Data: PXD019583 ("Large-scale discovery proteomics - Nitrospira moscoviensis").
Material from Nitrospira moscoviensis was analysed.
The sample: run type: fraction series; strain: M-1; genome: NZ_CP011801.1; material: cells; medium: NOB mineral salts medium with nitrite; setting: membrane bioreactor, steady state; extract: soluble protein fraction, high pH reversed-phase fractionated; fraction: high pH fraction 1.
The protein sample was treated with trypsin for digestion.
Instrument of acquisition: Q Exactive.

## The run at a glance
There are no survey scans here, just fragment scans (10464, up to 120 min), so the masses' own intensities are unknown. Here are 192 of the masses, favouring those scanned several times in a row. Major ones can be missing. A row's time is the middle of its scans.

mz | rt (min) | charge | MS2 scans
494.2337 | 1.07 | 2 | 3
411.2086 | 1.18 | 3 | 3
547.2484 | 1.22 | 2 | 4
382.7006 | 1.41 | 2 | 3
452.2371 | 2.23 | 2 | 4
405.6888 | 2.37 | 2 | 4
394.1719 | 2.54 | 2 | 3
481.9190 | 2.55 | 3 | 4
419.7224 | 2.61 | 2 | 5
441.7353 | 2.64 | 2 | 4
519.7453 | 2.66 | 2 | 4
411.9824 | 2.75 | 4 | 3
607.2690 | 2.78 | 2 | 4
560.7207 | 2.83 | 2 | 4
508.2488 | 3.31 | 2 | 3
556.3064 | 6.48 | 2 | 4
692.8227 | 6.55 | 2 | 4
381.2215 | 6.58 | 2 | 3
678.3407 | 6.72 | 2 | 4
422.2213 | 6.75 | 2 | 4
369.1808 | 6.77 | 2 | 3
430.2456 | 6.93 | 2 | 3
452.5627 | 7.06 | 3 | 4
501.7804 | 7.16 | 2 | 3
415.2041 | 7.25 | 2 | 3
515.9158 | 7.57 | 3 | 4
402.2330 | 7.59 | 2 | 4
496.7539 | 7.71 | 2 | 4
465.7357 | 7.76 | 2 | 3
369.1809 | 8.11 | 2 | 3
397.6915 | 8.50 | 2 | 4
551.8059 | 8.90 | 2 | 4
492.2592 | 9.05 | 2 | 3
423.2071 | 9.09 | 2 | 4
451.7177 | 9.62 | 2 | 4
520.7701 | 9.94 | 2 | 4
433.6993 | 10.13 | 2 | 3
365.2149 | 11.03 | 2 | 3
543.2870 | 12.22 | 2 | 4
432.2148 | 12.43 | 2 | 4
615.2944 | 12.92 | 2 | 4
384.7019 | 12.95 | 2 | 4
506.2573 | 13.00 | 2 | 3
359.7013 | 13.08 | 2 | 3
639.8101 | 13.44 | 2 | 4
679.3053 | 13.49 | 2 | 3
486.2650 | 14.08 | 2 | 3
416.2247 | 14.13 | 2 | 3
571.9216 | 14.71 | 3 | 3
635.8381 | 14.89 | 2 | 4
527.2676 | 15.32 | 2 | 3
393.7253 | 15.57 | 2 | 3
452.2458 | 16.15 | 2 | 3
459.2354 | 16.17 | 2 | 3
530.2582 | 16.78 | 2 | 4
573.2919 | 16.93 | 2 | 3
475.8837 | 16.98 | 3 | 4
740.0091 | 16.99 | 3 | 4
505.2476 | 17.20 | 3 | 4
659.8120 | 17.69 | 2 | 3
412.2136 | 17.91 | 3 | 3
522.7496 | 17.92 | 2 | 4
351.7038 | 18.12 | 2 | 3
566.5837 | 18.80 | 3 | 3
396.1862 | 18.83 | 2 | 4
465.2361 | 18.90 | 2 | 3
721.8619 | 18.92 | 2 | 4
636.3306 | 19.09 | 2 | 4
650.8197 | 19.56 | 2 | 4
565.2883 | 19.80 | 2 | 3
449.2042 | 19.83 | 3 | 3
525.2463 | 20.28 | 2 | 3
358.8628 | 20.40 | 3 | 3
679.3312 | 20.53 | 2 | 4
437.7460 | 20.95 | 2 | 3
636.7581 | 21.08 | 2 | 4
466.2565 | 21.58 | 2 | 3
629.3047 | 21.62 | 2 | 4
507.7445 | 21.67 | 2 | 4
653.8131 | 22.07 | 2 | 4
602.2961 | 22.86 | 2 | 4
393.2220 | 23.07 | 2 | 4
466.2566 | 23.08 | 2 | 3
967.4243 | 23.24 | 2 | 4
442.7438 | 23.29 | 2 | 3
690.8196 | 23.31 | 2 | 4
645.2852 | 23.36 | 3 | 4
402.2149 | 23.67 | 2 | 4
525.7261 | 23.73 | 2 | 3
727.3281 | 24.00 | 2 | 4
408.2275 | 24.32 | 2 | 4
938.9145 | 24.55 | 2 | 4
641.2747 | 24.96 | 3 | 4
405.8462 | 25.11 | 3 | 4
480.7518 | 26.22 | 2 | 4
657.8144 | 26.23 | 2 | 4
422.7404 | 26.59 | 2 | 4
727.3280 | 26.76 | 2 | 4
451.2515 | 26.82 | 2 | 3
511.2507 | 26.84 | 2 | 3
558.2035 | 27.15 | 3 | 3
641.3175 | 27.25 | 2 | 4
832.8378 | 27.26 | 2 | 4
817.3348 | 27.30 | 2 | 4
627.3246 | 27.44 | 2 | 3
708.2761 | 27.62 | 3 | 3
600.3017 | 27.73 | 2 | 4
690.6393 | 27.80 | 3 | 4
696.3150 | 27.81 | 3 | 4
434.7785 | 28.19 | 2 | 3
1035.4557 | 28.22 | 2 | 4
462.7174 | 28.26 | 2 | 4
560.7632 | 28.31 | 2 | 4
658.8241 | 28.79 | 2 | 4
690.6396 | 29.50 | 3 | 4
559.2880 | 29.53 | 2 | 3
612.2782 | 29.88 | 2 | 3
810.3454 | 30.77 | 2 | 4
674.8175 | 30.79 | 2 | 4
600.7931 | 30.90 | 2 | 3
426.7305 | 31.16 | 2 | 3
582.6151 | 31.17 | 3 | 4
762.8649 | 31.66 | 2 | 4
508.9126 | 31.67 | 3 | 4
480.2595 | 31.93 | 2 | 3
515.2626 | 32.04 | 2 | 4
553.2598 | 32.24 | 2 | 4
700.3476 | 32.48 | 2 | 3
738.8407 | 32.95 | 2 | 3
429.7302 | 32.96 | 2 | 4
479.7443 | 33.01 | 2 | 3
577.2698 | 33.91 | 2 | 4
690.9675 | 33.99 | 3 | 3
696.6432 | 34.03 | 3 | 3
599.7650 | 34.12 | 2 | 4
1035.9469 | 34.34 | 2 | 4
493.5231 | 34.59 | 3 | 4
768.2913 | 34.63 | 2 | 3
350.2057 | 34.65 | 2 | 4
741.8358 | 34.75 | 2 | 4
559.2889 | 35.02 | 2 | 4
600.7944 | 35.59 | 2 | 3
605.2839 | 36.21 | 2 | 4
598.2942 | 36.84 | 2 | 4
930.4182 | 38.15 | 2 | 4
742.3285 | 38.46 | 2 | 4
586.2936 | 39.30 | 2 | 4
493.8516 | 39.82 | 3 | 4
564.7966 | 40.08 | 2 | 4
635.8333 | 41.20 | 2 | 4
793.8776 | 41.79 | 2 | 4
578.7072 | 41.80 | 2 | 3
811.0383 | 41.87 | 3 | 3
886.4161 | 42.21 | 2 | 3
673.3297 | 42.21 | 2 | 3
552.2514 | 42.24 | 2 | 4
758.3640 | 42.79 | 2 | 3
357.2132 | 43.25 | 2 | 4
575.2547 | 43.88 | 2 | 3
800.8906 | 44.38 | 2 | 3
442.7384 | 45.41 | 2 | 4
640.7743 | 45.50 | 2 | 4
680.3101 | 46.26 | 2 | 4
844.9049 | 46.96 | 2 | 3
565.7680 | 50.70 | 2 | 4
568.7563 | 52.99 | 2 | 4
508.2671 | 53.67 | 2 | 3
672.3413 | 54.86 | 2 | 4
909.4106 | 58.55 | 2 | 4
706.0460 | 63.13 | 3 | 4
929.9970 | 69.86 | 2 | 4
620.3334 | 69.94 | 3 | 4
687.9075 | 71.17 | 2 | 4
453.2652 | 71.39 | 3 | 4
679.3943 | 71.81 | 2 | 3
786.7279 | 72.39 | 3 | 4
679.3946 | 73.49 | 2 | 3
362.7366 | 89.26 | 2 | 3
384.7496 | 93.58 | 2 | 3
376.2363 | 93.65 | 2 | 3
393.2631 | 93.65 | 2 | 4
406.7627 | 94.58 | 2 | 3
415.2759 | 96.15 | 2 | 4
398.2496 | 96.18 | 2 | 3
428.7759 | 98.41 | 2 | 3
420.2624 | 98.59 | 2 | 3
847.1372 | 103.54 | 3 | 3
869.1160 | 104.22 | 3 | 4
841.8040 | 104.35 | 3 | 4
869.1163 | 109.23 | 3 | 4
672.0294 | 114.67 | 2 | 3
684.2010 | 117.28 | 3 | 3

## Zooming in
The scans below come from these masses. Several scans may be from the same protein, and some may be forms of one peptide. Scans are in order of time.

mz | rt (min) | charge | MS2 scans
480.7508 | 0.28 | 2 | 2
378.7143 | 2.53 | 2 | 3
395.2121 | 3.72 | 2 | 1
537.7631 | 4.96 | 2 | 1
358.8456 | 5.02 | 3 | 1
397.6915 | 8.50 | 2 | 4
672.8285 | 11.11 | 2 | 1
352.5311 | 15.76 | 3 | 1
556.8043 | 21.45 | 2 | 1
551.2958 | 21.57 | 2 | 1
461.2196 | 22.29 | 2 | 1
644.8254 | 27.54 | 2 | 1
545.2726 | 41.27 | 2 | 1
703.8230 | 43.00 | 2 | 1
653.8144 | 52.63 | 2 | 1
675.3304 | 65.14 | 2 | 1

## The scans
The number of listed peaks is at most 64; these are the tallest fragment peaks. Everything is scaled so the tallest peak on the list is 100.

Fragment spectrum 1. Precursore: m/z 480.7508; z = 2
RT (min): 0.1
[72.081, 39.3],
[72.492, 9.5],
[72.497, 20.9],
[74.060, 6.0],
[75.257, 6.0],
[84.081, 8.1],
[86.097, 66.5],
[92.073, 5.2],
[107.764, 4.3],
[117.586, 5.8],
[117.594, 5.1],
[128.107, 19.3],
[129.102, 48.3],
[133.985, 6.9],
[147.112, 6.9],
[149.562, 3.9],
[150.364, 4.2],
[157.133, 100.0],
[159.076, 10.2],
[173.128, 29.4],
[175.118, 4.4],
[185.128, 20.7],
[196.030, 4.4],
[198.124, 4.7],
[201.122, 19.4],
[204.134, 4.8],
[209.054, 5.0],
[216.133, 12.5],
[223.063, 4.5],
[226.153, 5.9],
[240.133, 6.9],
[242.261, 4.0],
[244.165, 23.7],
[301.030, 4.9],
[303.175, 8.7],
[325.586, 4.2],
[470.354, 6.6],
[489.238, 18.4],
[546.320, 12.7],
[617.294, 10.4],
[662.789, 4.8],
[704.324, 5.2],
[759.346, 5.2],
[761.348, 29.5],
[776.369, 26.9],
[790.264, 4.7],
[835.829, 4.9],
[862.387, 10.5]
Fragment assignments: y1 +K at 147.112 | y2 +P at 244.165 | y5 +SSK at 546.320 | y7 +DD at 776.369 | b2 +AL at 185.128 | y1-H2O at 129.102 | y2-H2O at 226.153 | y7-NH3 at 759.346 | a2 at 157.133 | imm(K-NH3) at 84.081 | imm(L/I) at 86.097
Candidates:
  ALDDSSKPK: likely
Source protein: Leucine--tRNA ligase (leuS, A0A0K2GJ43), if the peptide is right

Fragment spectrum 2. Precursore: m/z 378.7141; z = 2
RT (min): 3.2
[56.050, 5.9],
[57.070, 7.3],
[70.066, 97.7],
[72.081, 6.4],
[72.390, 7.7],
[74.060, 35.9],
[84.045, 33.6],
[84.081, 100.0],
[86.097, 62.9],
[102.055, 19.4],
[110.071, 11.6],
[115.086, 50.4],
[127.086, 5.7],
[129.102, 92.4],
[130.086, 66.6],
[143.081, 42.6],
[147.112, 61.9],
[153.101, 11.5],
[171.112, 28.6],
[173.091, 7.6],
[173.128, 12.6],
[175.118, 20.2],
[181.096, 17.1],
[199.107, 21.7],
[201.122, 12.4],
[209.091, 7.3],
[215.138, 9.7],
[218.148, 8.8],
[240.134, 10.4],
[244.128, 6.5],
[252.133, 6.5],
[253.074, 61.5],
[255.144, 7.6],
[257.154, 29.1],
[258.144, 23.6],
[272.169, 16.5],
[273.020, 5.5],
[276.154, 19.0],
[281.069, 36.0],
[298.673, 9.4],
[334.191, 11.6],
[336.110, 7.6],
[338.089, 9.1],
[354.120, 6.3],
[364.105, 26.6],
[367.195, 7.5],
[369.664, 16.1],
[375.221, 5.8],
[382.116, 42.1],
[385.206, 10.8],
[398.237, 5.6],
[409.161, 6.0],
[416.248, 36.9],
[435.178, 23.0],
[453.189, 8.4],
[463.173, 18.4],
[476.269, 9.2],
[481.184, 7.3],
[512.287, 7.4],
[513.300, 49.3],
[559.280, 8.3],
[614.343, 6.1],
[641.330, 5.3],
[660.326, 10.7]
Fragment assignments: y1 +K at 147.112 | y2 +A at 218.148 | y4 +PT at 416.248 | y5 +P at 513.300 | y5(2+) at 257.154 | y6 +T at 614.343 | b2 +AA at 143.081 | b3 +T at 244.128 | y1-H2O at 129.102 | y1-NH3 at 130.086 | y2-NH3 at 201.122 | y4-H2O at 398.237 | y6-H2O(2+) at 298.673 | y7-H2O(2+) at 334.191 | a2 at 115.086 | int. ATPP at 367.195 | imm(P) at 70.066 | imm(T) at 74.060 | imm(K-NH3) at 84.081
Candidates:
  AATPPTAK: likely
Source protein: Peptidase C14 caspase domain-containing protein (NITMOv2_3684, A0A0K2GGK9), if the peptide is right

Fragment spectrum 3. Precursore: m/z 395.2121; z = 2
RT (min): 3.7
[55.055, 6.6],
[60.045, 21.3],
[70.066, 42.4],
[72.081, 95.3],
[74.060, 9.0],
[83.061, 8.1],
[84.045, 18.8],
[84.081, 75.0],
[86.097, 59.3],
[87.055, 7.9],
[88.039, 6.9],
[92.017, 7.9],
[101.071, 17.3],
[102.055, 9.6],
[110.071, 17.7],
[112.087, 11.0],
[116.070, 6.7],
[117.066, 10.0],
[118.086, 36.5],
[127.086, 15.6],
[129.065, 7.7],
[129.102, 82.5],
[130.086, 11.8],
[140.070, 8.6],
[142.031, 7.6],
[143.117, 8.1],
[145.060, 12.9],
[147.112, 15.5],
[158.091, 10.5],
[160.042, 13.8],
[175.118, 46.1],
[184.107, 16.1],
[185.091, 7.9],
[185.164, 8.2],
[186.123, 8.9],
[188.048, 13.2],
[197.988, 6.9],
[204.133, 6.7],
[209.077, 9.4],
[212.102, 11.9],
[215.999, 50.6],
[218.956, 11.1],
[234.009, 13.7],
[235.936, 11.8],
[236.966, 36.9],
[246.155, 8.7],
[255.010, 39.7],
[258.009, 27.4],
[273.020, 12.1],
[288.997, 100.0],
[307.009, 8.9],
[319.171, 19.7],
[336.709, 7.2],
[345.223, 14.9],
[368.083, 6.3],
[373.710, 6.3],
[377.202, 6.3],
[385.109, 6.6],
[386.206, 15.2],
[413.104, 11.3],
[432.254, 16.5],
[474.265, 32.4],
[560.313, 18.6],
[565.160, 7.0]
Fragment assignments: y1 +R at 175.118 | y3 +SG at 319.171 | y4 +L at 432.254 | y6 +GA at 560.313 | y1-NH3 at 158.091 | b2-H2O at 212.102 | a1 at 101.071 | prec-H2O(2+) at 386.206 | imm(S) at 60.045 | imm(T) at 74.060 | imm(Q-NH3) at 84.045 | imm(L/I) at 86.097 | imm(R-NH3) at 112.087
Candidates:
  QTGALSGR: very likely
Source protein: Putative Outer membrane protein, OmpA/MotB family (NITMOv2_0198, A0A0K2G6R5)

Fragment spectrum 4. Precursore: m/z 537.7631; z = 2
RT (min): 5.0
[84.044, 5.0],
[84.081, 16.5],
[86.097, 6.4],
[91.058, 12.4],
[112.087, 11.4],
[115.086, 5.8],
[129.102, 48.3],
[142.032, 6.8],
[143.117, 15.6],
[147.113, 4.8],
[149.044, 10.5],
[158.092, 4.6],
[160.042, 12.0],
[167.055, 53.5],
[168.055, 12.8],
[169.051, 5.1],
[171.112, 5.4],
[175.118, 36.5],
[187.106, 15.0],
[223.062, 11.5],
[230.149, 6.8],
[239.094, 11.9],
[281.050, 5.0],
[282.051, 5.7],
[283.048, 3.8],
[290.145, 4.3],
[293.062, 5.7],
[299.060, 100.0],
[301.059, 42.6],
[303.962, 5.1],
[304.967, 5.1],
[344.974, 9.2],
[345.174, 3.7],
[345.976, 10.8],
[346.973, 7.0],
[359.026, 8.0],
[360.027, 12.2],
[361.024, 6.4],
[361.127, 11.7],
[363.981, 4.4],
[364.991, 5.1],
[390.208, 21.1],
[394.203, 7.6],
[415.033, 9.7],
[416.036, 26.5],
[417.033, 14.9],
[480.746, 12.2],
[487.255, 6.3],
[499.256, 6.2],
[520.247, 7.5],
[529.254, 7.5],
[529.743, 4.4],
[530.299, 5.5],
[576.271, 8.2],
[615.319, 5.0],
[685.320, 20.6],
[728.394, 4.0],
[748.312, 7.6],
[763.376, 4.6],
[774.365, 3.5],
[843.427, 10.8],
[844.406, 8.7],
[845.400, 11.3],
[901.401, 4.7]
Fragment assignments: y1 +R at 175.118 | y3 +TN at 390.208 | y5 +AD at 576.271 | y7 +GD at 748.312 | b2 +GL at 171.112 | b5 +RGD at 499.256 | b7 +AD at 685.320 | y1-NH3 at 158.092 | a2 at 143.117 | prec-NH3(2+) at 529.254 | imm(L/I) at 86.097 | imm(R-NH3) at 112.087
Candidates:
  GLRGDADTNR: very likely
Source protein: Peptidase C14 caspase domain-containing protein (NITMOv2_3684, A0A0K2GGK9)

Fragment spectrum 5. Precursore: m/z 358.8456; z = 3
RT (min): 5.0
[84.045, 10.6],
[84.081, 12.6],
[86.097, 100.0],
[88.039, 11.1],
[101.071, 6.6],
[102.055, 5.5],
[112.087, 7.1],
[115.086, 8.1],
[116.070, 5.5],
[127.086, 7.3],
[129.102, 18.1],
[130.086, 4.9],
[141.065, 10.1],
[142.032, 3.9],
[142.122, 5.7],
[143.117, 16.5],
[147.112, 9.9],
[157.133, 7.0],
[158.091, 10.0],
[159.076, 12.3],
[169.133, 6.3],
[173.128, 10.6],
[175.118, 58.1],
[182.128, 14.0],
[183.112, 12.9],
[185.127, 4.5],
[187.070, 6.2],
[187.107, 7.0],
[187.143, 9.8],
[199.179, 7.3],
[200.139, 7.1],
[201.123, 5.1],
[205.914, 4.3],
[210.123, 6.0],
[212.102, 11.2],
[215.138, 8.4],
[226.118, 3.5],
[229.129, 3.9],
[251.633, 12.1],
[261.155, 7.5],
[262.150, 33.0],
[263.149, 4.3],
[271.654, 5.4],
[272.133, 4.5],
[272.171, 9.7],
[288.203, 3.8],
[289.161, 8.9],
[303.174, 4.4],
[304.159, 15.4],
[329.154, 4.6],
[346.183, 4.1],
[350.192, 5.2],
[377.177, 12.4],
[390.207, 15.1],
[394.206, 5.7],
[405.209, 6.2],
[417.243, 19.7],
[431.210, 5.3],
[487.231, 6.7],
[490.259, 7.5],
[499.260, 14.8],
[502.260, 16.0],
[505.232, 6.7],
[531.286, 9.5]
Same neutral mass as scan 4, in a different charge state and at about the same time. Shared peaks include scan 4's b5, y1 and y3.
Fragment assignments: y1 +R at 175.118 | y2 +N at 289.161 | y3 +T at 390.207 | y4 +D at 505.232 | b5 at 499.260 | y1-NH3 at 158.091 | y2-NH3 at 272.133 | a2 at 143.117 | int. RGD at 329.154 | imm(L/I) at 86.097 | imm(D) at 88.039 | imm(R-NH3) at 112.087
Candidates:
  GLRGDADTNR: near certain
Source protein: Peptidase C14 caspase domain-containing protein (NITMOv2_3684, A0A0K2GGK9)

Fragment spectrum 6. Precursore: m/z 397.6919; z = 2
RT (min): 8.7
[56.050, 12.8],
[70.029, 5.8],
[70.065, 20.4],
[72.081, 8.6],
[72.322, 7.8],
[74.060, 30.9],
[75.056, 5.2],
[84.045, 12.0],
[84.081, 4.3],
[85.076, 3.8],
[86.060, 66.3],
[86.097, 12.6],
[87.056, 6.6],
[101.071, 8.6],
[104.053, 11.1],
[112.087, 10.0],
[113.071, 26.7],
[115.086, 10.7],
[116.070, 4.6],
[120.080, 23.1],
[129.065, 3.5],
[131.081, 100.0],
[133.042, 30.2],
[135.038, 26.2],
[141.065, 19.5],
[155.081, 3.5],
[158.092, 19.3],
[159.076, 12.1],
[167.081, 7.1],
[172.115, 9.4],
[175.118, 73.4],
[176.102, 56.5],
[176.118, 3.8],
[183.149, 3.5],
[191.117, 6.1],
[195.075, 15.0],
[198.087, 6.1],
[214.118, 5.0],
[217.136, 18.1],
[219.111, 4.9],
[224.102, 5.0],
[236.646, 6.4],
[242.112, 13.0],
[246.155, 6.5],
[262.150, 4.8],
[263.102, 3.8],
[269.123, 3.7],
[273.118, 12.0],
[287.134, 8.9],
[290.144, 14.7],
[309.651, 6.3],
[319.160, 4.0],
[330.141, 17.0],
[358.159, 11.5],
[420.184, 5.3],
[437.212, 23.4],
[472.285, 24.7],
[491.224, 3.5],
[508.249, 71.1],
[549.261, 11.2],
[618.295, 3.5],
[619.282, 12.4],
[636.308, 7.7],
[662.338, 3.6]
Fragment assignments: y1 +R at 175.118 | y2 +D at 290.144 | y3 +F at 437.212 | y4 +A at 508.249 | y5 +Q at 636.308 | b2 +GT at 159.076 | b3 +Q at 287.134 | y1-NH3 at 158.092 | y2-NH3 at 273.118 | y3-NH3 at 420.184 | y4-NH3 at 491.224 | y5-H2O at 618.295 | y5-NH3 at 619.282 | y5-H2O(2+) at 309.651 | b2-H2O at 141.065 | b3-H2O at 269.123 | a2 at 131.081 | int. AF-CO at 191.117 | int. AF at 219.111 | int. FD at 263.102 | imm(T) at 74.060 | imm(Q-NH3) at 84.045 | imm(Q) at 101.071 | imm(R-NH3) at 112.087 | imm(F) at 120.080
Candidates:
  GTQAFDR: near certain
Source protein: Coproporphyrinogen III oxidase (hemY, A0A0K2G9A8)

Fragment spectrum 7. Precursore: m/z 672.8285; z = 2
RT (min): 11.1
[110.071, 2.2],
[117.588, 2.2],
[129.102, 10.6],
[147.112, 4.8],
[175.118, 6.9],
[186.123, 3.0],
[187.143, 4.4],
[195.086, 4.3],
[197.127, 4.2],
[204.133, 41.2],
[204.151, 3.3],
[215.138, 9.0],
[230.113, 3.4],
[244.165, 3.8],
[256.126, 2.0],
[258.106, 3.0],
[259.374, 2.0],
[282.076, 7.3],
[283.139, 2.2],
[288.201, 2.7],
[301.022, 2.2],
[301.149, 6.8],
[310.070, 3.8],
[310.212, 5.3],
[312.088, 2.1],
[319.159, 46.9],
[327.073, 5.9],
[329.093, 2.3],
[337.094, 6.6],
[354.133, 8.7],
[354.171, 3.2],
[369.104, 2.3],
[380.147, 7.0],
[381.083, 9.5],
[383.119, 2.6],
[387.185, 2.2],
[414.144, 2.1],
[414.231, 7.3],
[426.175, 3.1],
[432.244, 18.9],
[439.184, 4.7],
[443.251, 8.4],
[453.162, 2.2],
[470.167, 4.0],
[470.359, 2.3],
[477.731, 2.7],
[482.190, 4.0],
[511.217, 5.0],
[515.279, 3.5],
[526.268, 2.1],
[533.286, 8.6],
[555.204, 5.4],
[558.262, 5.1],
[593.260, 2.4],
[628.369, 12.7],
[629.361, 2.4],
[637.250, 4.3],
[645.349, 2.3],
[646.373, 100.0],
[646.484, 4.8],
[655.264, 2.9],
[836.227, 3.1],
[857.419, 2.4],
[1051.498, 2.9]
Fragment assignments: -
Candidates: no confident match

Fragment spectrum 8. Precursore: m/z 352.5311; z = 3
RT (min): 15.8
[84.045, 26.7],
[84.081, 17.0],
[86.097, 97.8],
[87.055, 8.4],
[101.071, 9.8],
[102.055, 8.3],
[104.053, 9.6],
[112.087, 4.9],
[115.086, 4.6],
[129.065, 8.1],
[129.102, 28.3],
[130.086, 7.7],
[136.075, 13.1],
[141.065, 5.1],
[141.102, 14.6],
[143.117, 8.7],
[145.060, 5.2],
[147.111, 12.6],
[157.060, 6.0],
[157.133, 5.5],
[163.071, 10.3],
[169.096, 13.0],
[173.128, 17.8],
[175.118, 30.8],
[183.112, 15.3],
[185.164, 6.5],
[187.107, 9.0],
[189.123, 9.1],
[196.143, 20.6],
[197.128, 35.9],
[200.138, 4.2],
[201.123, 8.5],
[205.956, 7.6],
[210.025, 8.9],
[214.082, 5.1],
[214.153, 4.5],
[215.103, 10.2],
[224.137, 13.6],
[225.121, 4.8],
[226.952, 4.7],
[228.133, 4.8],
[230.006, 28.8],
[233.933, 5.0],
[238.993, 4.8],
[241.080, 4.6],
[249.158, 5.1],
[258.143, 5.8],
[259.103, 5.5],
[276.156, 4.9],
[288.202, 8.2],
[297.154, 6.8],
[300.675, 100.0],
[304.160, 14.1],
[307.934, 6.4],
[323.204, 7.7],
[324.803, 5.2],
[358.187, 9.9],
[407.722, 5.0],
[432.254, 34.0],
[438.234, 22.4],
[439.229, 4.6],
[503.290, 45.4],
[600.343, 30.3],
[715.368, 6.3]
Fragment assignments: y1 +R at 175.118 | y2 +E at 304.160 | y3 +K at 432.254 | y4 +A at 503.290 | y5 +P at 600.343 | y5(2+) at 300.675 | y6 +D at 715.368 | y6(2+) at 358.187 | y7(2+) +V at 407.722 | b2-H2O at 224.137 | b2-NH3 at 225.121 | b3-H2O at 323.204 | b4-H2O at 438.234 | a1 at 101.071 | a2 at 214.153 | int. PA-CO at 141.102 | int. PA at 169.096 | int. VD-CO at 187.107 | int. AK at 200.138 | int. VD at 215.103 | int. KE at 258.143 | imm(E-H2O) at 84.045 | imm(K-NH3) at 84.081 | imm(L/I) at 86.097 | imm(E) at 102.055 | imm(R-NH3) at 112.087
Candidates:
  QLVDPAKER: near certain
Source protein: Leucine--tRNA ligase (leuS, A0A0K2GJ43)

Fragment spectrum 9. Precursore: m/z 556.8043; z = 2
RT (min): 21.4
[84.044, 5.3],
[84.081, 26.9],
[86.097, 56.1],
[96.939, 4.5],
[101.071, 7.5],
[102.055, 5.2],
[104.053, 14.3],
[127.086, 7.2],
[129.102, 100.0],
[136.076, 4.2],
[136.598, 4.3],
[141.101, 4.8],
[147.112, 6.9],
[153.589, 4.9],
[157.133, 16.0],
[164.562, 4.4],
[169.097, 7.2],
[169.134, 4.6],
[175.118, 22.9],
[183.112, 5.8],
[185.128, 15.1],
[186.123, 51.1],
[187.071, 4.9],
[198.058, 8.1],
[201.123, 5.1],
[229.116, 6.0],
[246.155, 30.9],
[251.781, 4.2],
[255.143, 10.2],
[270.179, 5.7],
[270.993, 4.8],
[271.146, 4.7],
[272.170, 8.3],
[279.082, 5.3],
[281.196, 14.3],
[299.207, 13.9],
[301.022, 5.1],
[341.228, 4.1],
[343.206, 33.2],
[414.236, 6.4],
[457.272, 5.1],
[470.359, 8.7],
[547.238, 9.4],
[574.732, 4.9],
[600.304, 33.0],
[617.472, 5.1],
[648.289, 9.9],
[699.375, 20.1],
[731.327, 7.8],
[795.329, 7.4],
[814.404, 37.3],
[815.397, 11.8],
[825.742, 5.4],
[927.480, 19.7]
Fragment assignments: y1 +R at 175.118 | y2 +P at 272.170 | y3 +A at 343.206 | y6 +AAD at 600.304 | y7 +V at 699.375 | y8 +D at 814.404 | y9 +I at 927.480 | b2 +GK at 186.123 | b3 +I at 299.207 | b4 +D at 414.236 | y2-NH3 at 255.143 | b2-NH3 at 169.097 | b3-H2O at 281.196 | int. AD at 187.071 | int. ID-CO at 201.123 | int. ID at 229.116 | imm(K-NH3) at 84.081 | imm(L/I) at 86.097
Candidates:
  GKIDVAADAPR: near certain
Source protein: Leucine--tRNA ligase (leuS, A0A0K2GJ43)

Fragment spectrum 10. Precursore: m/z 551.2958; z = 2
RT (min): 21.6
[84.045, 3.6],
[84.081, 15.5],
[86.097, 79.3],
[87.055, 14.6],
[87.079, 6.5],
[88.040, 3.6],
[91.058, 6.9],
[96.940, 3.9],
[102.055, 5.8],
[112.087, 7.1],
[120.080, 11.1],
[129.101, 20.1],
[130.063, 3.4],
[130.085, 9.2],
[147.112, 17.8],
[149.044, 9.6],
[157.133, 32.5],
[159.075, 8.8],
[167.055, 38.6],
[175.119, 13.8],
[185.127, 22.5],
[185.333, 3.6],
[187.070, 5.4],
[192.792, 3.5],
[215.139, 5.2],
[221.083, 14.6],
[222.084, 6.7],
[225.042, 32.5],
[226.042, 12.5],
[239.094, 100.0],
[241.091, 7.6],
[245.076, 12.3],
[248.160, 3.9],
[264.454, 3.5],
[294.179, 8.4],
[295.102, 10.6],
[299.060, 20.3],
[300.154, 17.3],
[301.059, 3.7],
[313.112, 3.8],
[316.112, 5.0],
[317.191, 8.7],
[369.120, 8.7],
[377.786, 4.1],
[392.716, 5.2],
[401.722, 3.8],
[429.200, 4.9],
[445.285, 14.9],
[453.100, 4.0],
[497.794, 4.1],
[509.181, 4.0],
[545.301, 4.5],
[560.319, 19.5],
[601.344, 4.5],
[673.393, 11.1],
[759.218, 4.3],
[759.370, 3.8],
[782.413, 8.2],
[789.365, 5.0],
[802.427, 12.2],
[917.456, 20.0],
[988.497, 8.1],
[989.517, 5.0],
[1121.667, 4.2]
Fragment assignments: y1 +K at 147.112 | y4 +AAR at 445.285 | y5 +D at 560.319 | y6 +L at 673.393 | y7 +E at 802.427 | y7(2+) at 401.722 | y8 +D at 917.456 | y9 +A at 988.497 | b2 +LA at 185.127 | b3 +D at 300.154 | b4 +E at 429.200 | y1-H2O at 129.101 | y1-NH3 at 130.085 | y7-H2O(2+) at 392.716 | a2 at 157.133 | int. ADE at 316.112 | imm(E-H2O) at 84.045 | imm(K-NH3) at 84.081 | imm(L/I) at 86.097 | imm(D) at 88.040 | imm(E) at 102.055 | imm(R-NH3) at 112.087
Candidates:
  LADELDAARK: near certain
Source protein: Putative Outer membrane protein, OmpA/MotB family (NITMOv2_0198, A0A0K2G6R5)

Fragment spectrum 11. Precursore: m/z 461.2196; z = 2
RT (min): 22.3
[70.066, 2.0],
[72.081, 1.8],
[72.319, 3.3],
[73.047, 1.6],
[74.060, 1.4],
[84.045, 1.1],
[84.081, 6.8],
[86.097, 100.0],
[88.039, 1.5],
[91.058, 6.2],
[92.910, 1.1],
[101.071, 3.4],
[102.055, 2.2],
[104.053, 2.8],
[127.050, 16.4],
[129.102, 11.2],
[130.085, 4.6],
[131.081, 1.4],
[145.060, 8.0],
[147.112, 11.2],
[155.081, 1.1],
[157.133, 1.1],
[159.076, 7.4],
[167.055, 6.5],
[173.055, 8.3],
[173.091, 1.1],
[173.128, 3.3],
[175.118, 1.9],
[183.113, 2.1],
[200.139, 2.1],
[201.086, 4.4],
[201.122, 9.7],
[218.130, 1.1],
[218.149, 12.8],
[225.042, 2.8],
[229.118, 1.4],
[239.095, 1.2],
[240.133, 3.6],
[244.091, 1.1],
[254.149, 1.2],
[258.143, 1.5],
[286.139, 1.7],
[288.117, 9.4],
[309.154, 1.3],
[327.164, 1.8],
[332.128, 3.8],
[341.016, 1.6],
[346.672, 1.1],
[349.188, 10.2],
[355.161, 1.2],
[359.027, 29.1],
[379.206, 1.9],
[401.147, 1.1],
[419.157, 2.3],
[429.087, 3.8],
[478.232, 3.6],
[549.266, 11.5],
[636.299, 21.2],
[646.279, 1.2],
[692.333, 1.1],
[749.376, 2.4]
Fragment assignments: y1 +K at 147.112 | y2 +A at 218.149 | y3 +M at 349.188 | y4 +E at 478.232 | y5 +A at 549.266 | y6 +S at 636.299 | y7 +L at 749.376 | b2 +GD at 173.055 | b3 +L at 286.139 | y1-H2O at 129.102 | y1-NH3 at 130.085 | y2-H2O at 200.139 | y2-NH3 at 201.122 | b4-H2O at 355.161 | a2 at 145.060 | a3 at 258.143 | int. SA-CO at 131.081 | int. SA at 159.076 | int. AE-CO at 173.091 | int. AE at 201.086 | int. DL at 229.118 | int. SAE at 288.117 | int. AEM at 332.128 | int. SAEM at 419.157 | imm(E-H2O) at 84.045 | imm(K-NH3) at 84.081 | imm(L/I) at 86.097 | imm(D) at 88.039 | imm(E) at 102.055 | imm(M) at 104.053
Candidates:
  GDLSAEMAK: near certain
Source protein: Putative Outer membrane protein, OmpA/MotB family (NITMOv2_0198, A0A0K2G6R5)

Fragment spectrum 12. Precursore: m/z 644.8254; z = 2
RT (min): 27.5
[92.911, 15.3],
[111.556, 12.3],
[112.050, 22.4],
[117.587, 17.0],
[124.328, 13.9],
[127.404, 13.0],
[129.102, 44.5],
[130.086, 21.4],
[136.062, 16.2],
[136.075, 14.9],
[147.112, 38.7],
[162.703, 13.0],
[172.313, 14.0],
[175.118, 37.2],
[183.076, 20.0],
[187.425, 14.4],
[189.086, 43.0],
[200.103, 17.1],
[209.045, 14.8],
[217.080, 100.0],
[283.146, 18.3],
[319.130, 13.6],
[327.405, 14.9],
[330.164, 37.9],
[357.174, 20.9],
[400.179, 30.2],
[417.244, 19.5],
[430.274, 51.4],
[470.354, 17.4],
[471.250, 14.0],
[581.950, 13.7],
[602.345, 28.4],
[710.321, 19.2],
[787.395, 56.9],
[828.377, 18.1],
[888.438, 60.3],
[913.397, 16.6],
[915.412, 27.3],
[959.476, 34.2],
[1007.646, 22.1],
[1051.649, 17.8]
Fragment assignments: y1 +R at 175.118 | y4 +GVV at 430.274 | y8 at 787.395 | y9 +T at 888.438 | y10 +A at 959.476 | b2 +SE at 217.080 | b3 +L at 330.164 | y7-NH3(2+) at 357.174 | y10-H2O(2+) at 471.250 | a2 at 189.086 | int. QDGV at 400.179
Candidates:
  SELATGGQDGVVR: very likely
Source protein: Putative WD-40 repeat protein (NITMOv2_3458, A0A0K2GFW1)

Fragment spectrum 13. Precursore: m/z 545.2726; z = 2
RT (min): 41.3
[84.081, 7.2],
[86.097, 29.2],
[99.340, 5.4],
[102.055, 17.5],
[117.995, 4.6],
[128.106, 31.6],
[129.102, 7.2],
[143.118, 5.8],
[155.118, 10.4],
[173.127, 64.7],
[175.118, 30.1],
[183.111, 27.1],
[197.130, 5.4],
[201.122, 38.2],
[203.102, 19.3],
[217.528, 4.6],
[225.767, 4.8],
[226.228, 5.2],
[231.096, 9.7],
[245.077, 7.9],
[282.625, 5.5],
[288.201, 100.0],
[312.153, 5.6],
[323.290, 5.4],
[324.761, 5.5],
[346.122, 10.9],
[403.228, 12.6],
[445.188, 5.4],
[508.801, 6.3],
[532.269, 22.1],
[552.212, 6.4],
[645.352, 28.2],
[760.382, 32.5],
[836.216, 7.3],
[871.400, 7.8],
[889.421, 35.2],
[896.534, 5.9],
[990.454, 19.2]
Fragment assignments: y1 +R at 175.118 | y2 +L at 288.201 | y3 +D at 403.228 | y4 +E at 532.269 | y5 +I at 645.352 | y6 +D at 760.382 | y7 +E at 889.421 | b2 +VT at 201.122 | b4 +ED at 445.188 | b2-H2O at 183.111 | b3-H2O at 312.153 | a2 at 173.127 | int. TE-CO at 203.102 | int. TE at 231.096 | int. ED at 245.077 | int. TED at 346.122 | imm(L/I) at 86.097 | imm(E) at 102.055
Candidates:
  VTEDIEDLR: near certain
Source protein: Leucine--tRNA ligase (leuS, A0A0K2GJ43)

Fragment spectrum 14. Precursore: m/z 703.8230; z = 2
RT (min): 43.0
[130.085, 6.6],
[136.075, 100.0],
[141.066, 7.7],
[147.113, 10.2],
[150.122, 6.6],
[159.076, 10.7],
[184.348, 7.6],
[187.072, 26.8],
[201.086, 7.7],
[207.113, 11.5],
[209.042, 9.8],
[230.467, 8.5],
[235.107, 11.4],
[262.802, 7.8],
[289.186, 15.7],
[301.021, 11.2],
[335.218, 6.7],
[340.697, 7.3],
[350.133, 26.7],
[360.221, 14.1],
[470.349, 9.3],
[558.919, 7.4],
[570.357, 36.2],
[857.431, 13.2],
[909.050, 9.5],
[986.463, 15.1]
Fragment assignments: y1 +K at 147.113 | y3 +AA at 289.186 | y4 +A at 360.221 | y6 +PL at 570.357 | y9 +GDD at 857.431 | y10 +E at 986.463 | b2 +GE at 187.072 | b3 +Y at 350.133 | y1-NH3 at 130.085 | a2 at 159.076 | int. AE at 201.086 | int. YA-CO at 207.113 | int. YA at 235.107 | imm(Y) at 136.075
Candidates:
  GEYAEGDDPLAAAK: near certain
Source protein: Phosphohydrolase (NITMOv2_2011, A0A0K2GBV8)

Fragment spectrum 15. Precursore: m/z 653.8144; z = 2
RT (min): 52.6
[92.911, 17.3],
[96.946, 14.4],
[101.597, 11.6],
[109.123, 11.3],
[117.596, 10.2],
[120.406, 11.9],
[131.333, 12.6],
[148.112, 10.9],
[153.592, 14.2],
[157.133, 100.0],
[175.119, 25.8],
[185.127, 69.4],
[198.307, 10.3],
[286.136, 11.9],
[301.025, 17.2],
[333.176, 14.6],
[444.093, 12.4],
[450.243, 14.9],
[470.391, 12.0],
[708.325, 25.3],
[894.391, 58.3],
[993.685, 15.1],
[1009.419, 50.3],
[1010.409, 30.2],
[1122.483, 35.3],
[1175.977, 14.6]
Fragment assignments: y1 +R at 175.119 | y4 +GFA at 450.243 | y6 +EE at 708.325 | y8 +GE at 894.391 | y9 +D at 1009.419 | b2 +AI at 185.127 | a2 at 157.133 | int. LDG at 286.136
Candidates:
  AILDGEEEGFAR: near certain
Source protein: Putative Mercuric reductase (NITMOv2_1011, A0A0K2G917)

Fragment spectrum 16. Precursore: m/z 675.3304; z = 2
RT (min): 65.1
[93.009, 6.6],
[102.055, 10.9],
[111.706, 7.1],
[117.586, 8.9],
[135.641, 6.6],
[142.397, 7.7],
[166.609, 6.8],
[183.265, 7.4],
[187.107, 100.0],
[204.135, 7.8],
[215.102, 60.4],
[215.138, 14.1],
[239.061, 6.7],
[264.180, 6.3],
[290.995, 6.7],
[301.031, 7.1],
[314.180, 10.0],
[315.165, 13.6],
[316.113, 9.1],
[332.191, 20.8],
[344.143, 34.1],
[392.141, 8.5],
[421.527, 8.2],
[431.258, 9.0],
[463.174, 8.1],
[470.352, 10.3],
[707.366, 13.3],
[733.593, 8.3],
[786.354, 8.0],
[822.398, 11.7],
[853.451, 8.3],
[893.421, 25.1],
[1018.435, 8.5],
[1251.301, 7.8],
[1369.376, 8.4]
Fragment assignments: y2 +GK at 204.135 | y3 +Q at 332.191 | y4 +V at 431.258 | y6 +EF at 707.366 | y7 +D at 822.398 | y8 +A at 893.421 | b2 +DV at 215.102 | b3 +E at 344.143 | y3-H2O at 314.180 | y3-NH3 at 315.165 | a2 at 187.107 | int. ADE at 316.113 | int. DEF at 392.141 | imm(E) at 102.055
Candidates:
  DVEIADEFVQGK: near certain
Source protein: Fructose-1,6-bisphosphatase class 1 (fbp, A0A0K2GFZ5)

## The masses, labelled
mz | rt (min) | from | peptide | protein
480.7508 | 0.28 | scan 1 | ALDDSSKPK (uncertain) | leuS, if the peptide is right
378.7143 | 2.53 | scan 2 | AATPPTAK (uncertain) | Peptidase C14 caspase domain-containing protein (A0A0K2GGK9), if the peptide is right
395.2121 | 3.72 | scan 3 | QTGALSGR | Putative Outer membrane protein, OmpA/MotB family (A0A0K2G6R5)
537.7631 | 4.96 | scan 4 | GLRGDADTNR | Peptidase C14 caspase domain-containing protein (A0A0K2GGK9)
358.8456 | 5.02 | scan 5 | GLRGDADTNR | Peptidase C14 caspase domain-containing protein (A0A0K2GGK9)
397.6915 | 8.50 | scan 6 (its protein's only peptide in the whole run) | GTQAFDR | hemY (rests on one peptide)
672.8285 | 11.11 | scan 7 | no label | -
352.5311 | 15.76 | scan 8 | QLVDPAKER | leuS
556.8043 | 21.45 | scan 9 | GKIDVAADAPR | leuS
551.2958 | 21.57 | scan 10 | LADELDAARK | Putative Outer membrane protein, OmpA/MotB family (A0A0K2G6R5)
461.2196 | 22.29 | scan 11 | GDLSAEMAK | Putative Outer membrane protein, OmpA/MotB family (A0A0K2G6R5)
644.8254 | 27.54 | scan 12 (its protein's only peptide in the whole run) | SELATGGQDGVVR | Putative WD-40 repeat protein (A0A0K2GFW1) (rests on one peptide)
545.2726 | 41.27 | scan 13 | VTEDIEDLR | leuS
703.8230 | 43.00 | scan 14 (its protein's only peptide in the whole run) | GEYAEGDDPLAAAK | Phosphohydrolase (A0A0K2GBV8) (rests on one peptide)
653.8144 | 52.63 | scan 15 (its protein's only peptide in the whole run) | AILDGEEEGFAR | Putative Mercuric reductase (A0A0K2G917) (rests on one peptide)
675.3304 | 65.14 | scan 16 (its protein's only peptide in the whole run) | DVEIADEFVQGK | fbp (rests on one peptide)

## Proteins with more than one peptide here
- Scans 3, 10 and 11: 3 peptides of Putative Outer membrane protein, OmpA/MotB family (NITMOv2_0198, A0A0K2G6R5). These scans cover residues 64-81 and 260-268 of its 415 residues.
- Scans 8, 9 and 13: 3 peptides of Leucine--tRNA ligase (leuS, A0A0K2GJ43). These scans cover residues 520-528, 674-682 and 766-776 of its 811 residues. Scan 1 may belong here too.